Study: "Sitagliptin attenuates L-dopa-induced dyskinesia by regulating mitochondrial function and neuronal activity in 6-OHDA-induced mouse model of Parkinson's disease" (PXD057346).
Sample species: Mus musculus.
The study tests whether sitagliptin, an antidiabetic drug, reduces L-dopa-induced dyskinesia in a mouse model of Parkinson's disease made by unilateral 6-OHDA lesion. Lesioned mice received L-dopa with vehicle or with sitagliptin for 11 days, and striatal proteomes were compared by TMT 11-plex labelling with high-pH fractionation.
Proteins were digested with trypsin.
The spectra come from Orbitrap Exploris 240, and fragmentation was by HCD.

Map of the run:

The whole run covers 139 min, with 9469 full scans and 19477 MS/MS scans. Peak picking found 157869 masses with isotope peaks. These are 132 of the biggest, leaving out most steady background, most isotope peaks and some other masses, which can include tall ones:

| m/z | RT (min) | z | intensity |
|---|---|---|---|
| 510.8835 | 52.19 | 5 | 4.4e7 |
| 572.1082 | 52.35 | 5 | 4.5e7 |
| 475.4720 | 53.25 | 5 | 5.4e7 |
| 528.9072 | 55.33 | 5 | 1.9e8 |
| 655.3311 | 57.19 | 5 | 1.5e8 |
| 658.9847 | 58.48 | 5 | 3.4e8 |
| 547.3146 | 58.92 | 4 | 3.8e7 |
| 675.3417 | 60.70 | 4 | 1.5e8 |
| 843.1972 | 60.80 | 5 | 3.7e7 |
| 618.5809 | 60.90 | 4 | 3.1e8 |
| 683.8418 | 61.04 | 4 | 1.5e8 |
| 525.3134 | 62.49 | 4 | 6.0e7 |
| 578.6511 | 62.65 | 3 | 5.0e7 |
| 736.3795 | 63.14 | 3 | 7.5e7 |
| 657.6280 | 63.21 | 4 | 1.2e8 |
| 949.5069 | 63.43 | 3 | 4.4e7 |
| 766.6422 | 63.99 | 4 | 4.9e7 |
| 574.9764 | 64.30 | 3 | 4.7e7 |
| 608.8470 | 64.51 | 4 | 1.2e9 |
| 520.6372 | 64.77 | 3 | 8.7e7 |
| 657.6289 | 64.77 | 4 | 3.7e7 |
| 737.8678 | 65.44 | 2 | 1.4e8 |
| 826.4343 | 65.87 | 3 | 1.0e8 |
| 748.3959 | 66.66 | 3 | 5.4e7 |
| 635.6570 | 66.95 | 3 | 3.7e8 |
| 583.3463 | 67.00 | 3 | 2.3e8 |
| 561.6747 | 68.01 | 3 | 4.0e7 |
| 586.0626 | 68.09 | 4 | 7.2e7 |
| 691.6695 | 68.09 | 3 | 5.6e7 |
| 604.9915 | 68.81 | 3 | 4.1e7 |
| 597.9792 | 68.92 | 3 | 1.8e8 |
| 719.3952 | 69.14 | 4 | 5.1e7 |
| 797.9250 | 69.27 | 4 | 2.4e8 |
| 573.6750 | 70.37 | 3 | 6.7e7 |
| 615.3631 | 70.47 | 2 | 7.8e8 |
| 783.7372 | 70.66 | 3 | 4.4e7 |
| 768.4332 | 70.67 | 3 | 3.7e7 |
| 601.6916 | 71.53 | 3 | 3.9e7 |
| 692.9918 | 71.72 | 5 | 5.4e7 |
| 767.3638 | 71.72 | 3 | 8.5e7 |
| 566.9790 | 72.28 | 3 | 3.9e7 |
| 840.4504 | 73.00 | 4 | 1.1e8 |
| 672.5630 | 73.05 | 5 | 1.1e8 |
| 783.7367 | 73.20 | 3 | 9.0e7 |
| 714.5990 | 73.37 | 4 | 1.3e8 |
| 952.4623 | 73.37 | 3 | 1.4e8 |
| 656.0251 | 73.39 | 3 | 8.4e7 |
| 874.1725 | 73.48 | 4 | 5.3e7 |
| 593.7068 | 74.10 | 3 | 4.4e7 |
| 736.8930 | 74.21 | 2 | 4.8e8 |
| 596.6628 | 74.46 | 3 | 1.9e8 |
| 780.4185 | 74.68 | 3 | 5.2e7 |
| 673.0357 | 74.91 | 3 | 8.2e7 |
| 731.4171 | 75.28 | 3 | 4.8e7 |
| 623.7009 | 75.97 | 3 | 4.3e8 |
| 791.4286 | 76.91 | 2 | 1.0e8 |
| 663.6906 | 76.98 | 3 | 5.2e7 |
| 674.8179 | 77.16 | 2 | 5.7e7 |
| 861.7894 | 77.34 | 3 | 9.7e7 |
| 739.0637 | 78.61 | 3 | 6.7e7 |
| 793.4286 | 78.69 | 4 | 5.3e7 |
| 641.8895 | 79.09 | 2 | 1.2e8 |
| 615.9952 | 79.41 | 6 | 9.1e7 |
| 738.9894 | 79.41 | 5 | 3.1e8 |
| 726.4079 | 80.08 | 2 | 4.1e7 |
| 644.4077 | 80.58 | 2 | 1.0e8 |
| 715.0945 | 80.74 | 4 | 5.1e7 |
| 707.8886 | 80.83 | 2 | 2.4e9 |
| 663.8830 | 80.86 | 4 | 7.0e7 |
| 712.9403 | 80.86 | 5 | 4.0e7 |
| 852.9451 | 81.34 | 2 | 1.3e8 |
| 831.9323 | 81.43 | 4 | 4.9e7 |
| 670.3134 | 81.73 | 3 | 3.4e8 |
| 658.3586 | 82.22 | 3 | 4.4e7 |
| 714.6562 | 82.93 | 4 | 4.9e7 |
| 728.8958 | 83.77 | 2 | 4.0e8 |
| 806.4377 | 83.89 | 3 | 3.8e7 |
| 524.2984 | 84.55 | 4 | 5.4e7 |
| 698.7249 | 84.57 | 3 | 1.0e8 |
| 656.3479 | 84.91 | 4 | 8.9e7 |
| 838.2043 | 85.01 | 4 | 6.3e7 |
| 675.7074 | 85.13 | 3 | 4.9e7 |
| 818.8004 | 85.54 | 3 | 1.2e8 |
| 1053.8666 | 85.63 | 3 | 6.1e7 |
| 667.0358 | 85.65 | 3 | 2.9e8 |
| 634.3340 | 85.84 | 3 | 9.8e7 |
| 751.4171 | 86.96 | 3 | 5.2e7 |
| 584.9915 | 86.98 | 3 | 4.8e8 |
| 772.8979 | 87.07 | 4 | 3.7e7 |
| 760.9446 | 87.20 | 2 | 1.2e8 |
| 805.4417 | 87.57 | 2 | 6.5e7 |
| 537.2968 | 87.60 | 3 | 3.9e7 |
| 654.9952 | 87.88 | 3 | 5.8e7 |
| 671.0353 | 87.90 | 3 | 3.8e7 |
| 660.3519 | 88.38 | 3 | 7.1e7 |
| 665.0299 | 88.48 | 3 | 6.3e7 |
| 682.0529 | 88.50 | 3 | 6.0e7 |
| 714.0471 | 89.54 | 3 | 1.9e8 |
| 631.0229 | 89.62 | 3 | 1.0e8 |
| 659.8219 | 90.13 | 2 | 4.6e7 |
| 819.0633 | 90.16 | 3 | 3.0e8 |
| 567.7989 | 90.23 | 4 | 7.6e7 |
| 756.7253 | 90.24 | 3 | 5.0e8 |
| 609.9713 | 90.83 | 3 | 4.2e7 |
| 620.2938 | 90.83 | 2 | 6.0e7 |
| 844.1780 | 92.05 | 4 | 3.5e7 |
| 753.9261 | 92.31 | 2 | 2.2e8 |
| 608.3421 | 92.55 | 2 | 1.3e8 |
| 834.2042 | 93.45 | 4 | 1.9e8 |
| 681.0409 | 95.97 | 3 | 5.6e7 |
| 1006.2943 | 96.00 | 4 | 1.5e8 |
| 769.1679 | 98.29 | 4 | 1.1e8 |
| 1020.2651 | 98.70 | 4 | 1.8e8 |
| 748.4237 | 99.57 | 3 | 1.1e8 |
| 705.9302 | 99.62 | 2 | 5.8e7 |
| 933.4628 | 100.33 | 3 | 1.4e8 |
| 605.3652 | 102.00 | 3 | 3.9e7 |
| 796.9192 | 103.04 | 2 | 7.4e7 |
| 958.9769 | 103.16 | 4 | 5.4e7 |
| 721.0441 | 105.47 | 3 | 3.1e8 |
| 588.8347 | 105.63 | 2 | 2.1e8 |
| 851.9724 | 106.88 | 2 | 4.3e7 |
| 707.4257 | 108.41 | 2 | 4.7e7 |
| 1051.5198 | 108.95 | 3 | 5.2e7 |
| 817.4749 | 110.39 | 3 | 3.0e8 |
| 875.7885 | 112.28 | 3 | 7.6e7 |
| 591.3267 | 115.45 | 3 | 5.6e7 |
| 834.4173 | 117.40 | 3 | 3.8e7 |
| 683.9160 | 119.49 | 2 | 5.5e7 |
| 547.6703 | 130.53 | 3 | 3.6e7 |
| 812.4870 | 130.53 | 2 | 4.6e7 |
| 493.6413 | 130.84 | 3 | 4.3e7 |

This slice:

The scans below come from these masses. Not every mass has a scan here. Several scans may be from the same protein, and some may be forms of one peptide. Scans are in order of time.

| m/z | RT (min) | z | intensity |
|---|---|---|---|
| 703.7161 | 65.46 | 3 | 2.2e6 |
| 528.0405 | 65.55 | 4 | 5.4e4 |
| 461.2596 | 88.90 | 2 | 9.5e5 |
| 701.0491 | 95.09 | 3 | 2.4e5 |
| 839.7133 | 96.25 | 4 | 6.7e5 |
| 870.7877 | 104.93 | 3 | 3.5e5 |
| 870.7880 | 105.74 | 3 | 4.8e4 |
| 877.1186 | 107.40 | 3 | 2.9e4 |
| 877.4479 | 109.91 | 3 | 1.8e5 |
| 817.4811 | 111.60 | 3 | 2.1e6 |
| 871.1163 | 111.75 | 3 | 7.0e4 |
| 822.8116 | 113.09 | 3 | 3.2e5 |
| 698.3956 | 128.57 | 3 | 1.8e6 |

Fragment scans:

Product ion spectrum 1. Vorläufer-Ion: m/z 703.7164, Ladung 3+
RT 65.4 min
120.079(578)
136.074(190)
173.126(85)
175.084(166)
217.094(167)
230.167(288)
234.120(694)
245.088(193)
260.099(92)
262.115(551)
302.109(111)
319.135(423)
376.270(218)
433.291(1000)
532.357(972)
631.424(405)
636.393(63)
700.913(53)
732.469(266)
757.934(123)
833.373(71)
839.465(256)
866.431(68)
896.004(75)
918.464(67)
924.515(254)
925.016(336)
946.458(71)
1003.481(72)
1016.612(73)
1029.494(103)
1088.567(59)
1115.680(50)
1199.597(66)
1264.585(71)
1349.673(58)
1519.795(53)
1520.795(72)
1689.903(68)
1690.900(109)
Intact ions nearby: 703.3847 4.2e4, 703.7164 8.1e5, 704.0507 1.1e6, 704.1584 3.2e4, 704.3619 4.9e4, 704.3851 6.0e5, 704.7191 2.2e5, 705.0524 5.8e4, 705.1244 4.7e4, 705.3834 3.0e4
Putative IDs:
1) NFGLYNERVGNLTVVGK(+229.16) (0.99)
Matched peaks: y1 = 376.270, y2 = 433.291, y3 = 532.357, y4 = 631.424, y5 = 732.469, y8 = 1016.612, y9 = 1115.680, y10++ = 636.393, y11++ = 700.913, y12++ = 757.934, y13++ = 839.465, y14++ = 896.004, y15++ = 924.515, b2 = 262.115, b3 = 319.135, b11 = 1264.585, b2-NH3 = 245.088, b3-NH3 = 302.109, a2 = 234.120, Imm-F = 120.079, Imm-Y = 136.074, whole tag = 230.167, y15++ 13C = 925.016

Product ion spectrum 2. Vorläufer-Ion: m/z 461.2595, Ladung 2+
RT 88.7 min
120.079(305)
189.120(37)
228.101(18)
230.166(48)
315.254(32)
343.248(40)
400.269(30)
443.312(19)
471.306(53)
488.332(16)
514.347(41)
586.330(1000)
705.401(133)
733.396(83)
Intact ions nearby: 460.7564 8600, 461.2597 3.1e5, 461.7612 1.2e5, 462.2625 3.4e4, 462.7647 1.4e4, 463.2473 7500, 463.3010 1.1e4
Putative IDs:
1) (+229.16)-IGADFLG (0.98)
Matched peaks: y2 = 189.120, b1 = 343.248, b2 = 400.269, b3 = 471.306, b4 = 586.330, b5 = 733.396, a1 = 315.254, a3 = 443.312, a5 = 705.401, Imm-F = 120.079, whole tag = 230.166

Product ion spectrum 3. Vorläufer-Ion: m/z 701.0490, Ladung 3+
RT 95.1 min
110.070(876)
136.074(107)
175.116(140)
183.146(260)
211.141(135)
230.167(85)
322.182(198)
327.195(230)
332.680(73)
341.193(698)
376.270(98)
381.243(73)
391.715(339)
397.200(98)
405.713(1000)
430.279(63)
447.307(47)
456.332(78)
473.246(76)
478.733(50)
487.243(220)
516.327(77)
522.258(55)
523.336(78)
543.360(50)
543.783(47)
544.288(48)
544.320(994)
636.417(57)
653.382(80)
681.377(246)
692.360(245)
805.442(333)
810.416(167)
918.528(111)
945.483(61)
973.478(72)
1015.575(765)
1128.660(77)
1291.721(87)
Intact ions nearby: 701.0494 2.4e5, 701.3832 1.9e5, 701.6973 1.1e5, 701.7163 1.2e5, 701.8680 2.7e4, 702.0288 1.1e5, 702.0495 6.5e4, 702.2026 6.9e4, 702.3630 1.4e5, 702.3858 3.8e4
Putative IDs:
1) (+229.16)-SLNHEYLPILGLAEFR (0.99)
Matched peaks: y1 = 175.116, y2 = 322.182, y4 = 522.258, y6 = 692.360, y7 = 805.442, y8 = 918.528, y9 = 1015.575, y10 = 1128.660, y11 = 1291.721, b2 = 430.279, b3 = 544.320, b4 = 681.377, b4++ = 341.193, b5 = 810.416, b5++ = 405.713, b6 = 973.478, b6++ = 487.243, b7++ = 543.783, b4-NH3++ = 332.680, b5-NH3++ = 397.200, b6-NH3++ = 478.733, a3 = 516.327, a4 = 653.382, a6 = 945.483, internal LP-CO = 183.146, internal LP = 211.141, internal PILG = 381.243, Imm-H = 110.070, Imm-Y = 136.074, whole tag = 230.167, b7++ 13C = 544.288

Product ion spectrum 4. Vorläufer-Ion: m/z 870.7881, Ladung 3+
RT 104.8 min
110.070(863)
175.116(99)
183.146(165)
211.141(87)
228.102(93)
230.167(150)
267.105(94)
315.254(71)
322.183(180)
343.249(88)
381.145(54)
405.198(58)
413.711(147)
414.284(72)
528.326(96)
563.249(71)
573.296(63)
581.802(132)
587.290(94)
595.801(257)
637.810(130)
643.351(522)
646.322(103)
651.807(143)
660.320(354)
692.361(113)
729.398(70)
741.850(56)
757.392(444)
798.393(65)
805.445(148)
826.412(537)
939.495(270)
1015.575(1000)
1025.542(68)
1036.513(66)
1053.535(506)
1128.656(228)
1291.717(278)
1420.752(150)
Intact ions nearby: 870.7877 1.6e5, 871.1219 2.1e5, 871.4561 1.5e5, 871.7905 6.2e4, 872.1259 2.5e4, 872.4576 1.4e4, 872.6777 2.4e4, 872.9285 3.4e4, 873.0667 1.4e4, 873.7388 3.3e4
Relative to scan 3, this peptide measures about 509.22 Da heavier. Shared peaks include that scan's y1, y2, y6, y7, y9, y10 and y11. Shifted by that mass, divided by the ion's charge: scan 3's b2 to 939.495 (b7 here), b3 to 1053.535 (b8 here), b4++ to 595.801 (b9++ here), b5++ to 660.320 (b10++ here), b6++ to 741.850 (b11++ here).
Putative IDs:
1) (+229.16)-IANDNS(-18.01)LNHEYLPILGLAEFR (0.90)
Matched peaks: y1 = 175.116, y2 = 322.183, y6 = 692.361, y7 = 805.445, y9 = 1015.575, y10 = 1128.656, y11 = 1291.717, y12 = 1420.752, b1 = 343.249, b2 = 414.284, b3 = 528.326, b4 = 643.351, b5 = 757.392, b6 = 826.412, b7 = 939.495, b8 = 1053.535, b9++ = 595.801, b10++ = 660.320, b11++ = 741.850, b12++ = 798.393, b8-NH3 = 1036.513, b9-NH3++ = 587.290, b10-NH3++ = 651.807, a1 = 315.254, a5 = 729.398, a8 = 1025.542, internal LP-CO = 183.146, internal LP = 211.141, internal HE = 267.105, internal NHE = 381.145, Imm-H = 110.070, whole tag = 230.167

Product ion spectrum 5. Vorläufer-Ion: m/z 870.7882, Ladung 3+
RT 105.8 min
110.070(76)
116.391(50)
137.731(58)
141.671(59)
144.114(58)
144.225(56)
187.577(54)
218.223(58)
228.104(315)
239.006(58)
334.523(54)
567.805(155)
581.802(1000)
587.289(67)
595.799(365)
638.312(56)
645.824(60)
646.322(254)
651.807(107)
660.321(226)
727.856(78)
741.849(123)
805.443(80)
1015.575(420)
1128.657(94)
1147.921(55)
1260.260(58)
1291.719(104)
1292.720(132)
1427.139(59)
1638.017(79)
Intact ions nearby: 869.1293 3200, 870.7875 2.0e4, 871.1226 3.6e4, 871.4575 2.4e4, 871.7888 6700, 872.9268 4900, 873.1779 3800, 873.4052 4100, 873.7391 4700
Putative IDs:
1) (+229.16)-IANDNS(-18.01)LNHEYLPILGLAEFR (0.25)
2) (+229.16)-IAND(-18.01)NSLNHEYLPILGLAEFR (0.10)
The fragments leave the site open.
Matched peaks for the first candidate: y7 = 805.443, y9 = 1015.575, y10 = 1128.657, y11 = 1291.719, b9++ = 595.799, b10++ = 660.321, b11++ = 741.849, b9-NH3++ = 587.289, b10-NH3++ = 651.807, Imm-H = 110.070, y11 13C = 1292.720

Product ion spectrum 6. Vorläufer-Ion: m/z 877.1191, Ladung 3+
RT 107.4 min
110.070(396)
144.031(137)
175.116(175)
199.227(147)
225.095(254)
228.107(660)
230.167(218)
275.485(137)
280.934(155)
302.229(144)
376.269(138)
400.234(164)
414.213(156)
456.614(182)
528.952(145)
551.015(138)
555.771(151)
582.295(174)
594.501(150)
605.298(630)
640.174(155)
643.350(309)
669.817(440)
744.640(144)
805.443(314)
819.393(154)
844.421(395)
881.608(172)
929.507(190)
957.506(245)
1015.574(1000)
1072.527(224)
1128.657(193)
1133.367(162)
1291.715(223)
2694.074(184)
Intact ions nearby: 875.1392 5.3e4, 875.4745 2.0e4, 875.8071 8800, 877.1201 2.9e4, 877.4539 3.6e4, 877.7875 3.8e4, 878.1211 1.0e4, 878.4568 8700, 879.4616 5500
Relative to scan 4, this peptide measures about 18.99 Da heavier. Recurring here: that scan's b4, y1, y7, y9, y10 and y11. Shifted by that mass, divided by the ion's charge: scan 4's b8 to 1072.527, b9++ to 605.298, b10++ to 669.817.
Putative IDs:
1) (+229.16)-IANDNSLN(+0.98)HEYLPILGLAEFR (0.98)
Matched peaks: y1 = 175.116, y7 = 805.443, y9 = 1015.574, y10 = 1128.657, y11 = 1291.715, b4 = 643.350, b6 = 844.421, b7 = 957.506, b8 = 1072.527, b9++ = 605.298, b10++ = 669.817, a7 = 929.507, Imm-H = 110.070, whole tag = 230.167

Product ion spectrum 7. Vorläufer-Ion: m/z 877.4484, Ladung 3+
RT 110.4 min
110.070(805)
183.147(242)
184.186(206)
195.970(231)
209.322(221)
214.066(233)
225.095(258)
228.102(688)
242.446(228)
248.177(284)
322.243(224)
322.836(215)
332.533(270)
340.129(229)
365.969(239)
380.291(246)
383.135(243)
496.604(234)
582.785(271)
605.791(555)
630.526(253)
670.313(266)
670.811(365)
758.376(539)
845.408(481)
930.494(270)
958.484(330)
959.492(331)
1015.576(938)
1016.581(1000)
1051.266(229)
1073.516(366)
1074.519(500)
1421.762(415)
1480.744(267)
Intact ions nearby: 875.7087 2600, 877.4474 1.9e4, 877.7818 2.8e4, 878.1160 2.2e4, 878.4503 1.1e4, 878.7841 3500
Relative to scan 6, the neutral mass is about 0.99 Da heavier. Shared peaks include scan 6's y9. Moved by the same mass, divided by the ion's charge: scan 6's b6 to 845.408, b7 to 958.484, b8 to 1073.516, b9++ to 605.791, b10++ to 670.313.
Putative IDs:
1) (+229.16)-IANDN(+0.98)SLN(+0.98)HEYLPILGLAEFR (0.65)
2) (+229.16)-IAN(+0.98)DNSLN(+0.98)HEYLPILGLAEFR (0.20)
The fragments leave the site open.
Matched peaks for the first candidate: y9 = 1015.576, b5 = 758.376, b6 = 845.408, b7 = 958.484, b8 = 1073.516, b9++ = 605.791, b10++ = 670.313, a7 = 930.494, Imm-H = 110.070, b10++ 13C = 670.811, b7 13C = 959.492, y9 13C = 1016.581

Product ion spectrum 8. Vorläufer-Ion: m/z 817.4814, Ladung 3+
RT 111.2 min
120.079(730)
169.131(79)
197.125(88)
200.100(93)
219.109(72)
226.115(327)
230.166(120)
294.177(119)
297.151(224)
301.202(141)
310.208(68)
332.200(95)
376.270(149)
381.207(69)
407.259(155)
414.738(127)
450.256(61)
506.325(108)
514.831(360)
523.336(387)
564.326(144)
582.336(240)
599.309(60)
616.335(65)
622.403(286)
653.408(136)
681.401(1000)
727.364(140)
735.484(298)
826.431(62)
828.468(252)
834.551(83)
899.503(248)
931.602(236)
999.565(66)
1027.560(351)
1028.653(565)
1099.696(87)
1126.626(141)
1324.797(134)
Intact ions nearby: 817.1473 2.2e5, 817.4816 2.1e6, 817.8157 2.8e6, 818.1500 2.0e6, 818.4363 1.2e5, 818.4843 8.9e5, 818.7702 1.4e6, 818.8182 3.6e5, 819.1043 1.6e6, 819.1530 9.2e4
Putative IDs:
1) (+229.16)-APPSVFAQVPQAPPVLVFK(+229.16) (0.99)
Matched peaks: y1 = 376.270, y2 = 523.336, y3 = 622.403, y4 = 735.484, y5 = 834.551, y6 = 931.602, y7 = 1028.653, y7++ = 514.831, y8 = 1099.696, y10 = 1324.797, b1 = 301.202, b4 = 582.336, b5 = 681.401, b6 = 828.468, b7 = 899.503, b8 = 1027.560, b9 = 1126.626, b4-H2O = 564.326, a5 = 653.408, a8 = 999.565, internal VP-CO = 169.131, internal VP = 197.125, internal AQ = 200.100, internal FA = 219.109, internal PQ = 226.115, internal PPV = 294.177, internal PQA = 297.151, internal PVL = 310.208, internal PPSV = 381.207, internal PPVL = 407.259, internal PPVLV = 506.325, internal PPSVFA = 599.309, Imm-F = 120.079, whole tag = 230.166

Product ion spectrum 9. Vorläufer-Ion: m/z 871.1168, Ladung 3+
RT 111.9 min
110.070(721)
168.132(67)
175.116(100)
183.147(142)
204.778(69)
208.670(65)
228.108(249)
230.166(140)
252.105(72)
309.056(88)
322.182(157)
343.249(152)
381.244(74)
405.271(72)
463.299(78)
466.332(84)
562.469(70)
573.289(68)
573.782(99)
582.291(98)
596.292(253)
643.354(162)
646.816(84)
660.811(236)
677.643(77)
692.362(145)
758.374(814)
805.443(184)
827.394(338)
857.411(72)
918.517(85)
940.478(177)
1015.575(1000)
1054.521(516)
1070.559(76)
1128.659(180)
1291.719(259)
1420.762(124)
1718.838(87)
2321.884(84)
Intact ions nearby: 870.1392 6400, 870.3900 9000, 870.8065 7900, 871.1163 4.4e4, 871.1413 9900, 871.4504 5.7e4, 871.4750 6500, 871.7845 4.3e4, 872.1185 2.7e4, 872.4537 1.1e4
Against scan 4, the neutral mass is about 0.99 Da heavier. The peaks in common include that scan's y1, y2, y6, y7, y9, y10, y11 and y12. Shifted by that mass, divided by the ion's charge: scan 4's b6 to 827.394, b7 to 940.478, b8 to 1054.521, b9++ to 596.292, b10++ to 660.811.
Putative IDs:
1) (+229.16)-IANDN(-17.03)SLNHEYLPILGLAEFR (0.70)
Matched peaks: y1 = 175.116, y2 = 322.182, y6 = 692.362, y7 = 805.443, y8 = 918.517, y9 = 1015.575, y10 = 1128.659, y11 = 1291.719, y12 = 1420.762, b1 = 343.249, b4 = 643.354, b6 = 827.394, b7 = 940.478, b8 = 1054.521, b9++ = 596.292, b10++ = 660.811, internal NH = 252.105, internal PILG = 381.244, Imm-H = 110.070, whole tag = 230.166

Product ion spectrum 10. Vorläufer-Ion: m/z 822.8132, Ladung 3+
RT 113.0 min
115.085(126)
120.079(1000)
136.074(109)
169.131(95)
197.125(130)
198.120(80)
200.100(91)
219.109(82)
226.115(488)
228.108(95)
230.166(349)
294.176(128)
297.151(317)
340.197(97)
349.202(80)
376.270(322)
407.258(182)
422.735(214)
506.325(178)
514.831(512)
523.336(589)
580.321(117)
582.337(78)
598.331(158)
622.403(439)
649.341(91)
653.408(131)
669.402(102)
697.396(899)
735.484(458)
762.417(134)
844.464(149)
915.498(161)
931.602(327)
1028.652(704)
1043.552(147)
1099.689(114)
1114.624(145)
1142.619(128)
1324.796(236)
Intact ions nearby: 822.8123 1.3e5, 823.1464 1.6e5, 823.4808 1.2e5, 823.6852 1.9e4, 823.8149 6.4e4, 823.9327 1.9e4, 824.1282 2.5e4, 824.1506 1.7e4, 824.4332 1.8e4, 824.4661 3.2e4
Putative IDs:
1) (+229.16)-APP(+15.99)SVFAQVPQAPPVLVFK(+229.16) (0.35)
2) (+229.16)-AP(+15.99)PSVFAQVPQAPPVLVFK(+229.16) (0.35)
The fragments leave the site open.
Matched peaks for the first candidate: y1 = 376.270, y2 = 523.336, y3 = 622.403, y4 = 735.484, y6 = 931.602, y7 = 1028.652, y7++ = 514.831, y8 = 1099.689, y10 = 1324.796, b4 = 598.331, b5 = 697.396, b6 = 844.464, b7 = 915.498, b8 = 1043.552, b9 = 1142.619, b4-H2O = 580.321, a5 = 669.402, a9 = 1114.624, internal VP-CO = 169.131, internal VP = 197.125, internal PQ-CO = 198.120, internal AQ = 200.100, internal FA = 219.109, internal PQ = 226.115, internal PPV = 294.176, internal PQA = 297.151, internal PPVL = 407.258, internal PPVLV = 506.325, Imm-F = 120.079, whole tag = 230.166

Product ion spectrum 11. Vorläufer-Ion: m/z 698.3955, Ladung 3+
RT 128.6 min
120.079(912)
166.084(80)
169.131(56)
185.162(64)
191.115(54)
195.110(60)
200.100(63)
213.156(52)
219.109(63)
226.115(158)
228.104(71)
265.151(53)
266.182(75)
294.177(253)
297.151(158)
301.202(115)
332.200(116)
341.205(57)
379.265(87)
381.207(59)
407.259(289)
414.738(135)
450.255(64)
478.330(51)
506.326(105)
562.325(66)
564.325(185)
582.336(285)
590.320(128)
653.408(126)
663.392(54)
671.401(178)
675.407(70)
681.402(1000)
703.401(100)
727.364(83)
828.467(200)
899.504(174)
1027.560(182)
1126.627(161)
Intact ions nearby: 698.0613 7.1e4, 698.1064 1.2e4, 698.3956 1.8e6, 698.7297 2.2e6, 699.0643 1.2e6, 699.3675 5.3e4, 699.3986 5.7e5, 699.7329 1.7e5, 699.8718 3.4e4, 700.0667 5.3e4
Against scan 8, this peptide measures about 357.26 Da lighter. The peaks in common include scan 8's b1, b4, b5, b6, b7, b8 and b9. Shifted by that mass: scan 8's y2 to 166.084 (y1 here), y3 to 265.151 (y2 here), y7 to 671.401 (y6 here).
Putative IDs:
1) (+229.16)-APPSVFAQVPQAPPVLVF (0.99)
Matched peaks: y1 = 166.084, y2 = 265.151, y6 = 671.401, b1 = 301.202, b4 = 582.336, b5 = 681.402, b6 = 828.467, b7 = 899.504, b8 = 1027.560, b9 = 1126.627, b4-H2O = 564.325, b5-H2O = 663.392, a5 = 653.408, internal VL-CO = 185.162, internal FA-CO = 191.115, internal PP = 195.110, internal AQ = 200.100, internal VL = 213.156, internal FA = 219.109, internal PQ = 226.115, internal PPV = 294.177, internal PQA = 297.151, internal PPSV = 381.207, internal PPVL = 407.259, internal PPVLV = 506.326, internal PQAPPV = 590.320, Imm-F = 120.079

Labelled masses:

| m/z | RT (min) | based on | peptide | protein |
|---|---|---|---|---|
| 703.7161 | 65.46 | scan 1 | NFGLYNERVGNLTVVGK(+229.16) | Got1 |
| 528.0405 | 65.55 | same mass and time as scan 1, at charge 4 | NFGLYNERVGNLTVVGK(+229.16) | Got1 |
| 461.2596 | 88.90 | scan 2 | (+229.16)-IGADFLG | Got1 |
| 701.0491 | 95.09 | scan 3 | (+229.16)-SLNHEYLPILGLAEFR | Got1 |
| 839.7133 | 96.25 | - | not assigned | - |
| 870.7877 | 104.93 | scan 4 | (+229.16)-IANDNS(-18.01)LNHEYLPILGLAEFR | Got1 |
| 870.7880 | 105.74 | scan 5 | (+229.16)-IANDNS(-18.01)LNHEYLPILGLAEFR (only a guess) | Got1, if the peptide is right |
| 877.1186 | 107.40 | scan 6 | (+229.16)-IANDNSLN(+0.98)HEYLPILGLAEFR | Got1 |
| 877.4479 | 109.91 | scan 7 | (+229.16)-IANDN(+0.98)SLN(+0.98)HEYLPILGLAEFR (site uncertain) | Got1 |
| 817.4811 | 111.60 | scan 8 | (+229.16)-APPSVFAQVPQAPPVLVFK(+229.16) | Got1 |
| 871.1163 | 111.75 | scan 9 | (+229.16)-IANDN(-17.03)SLNHEYLPILGLAEFR (uncertain) | Got1, if the peptide is right |
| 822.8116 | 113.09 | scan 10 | (+229.16)-APP(+15.99)SVFAQVPQAPPVLVFK(+229.16) (only a guess) | Got1, if the peptide is right |
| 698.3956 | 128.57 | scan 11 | (+229.16)-APPSVFAQVPQAPPVLVF | Got1 |

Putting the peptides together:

- Scans 1, 2, 3, 4, 6, 7, 8 and 11: 6 peptides of Aspartate aminotransferase, cytoplasmic (Got1, P05201). These scans cover residues 2-20, 61-81, 115-121 and 260-276 of its 413 residues. Scans 5, 9 and 10 may belong here too.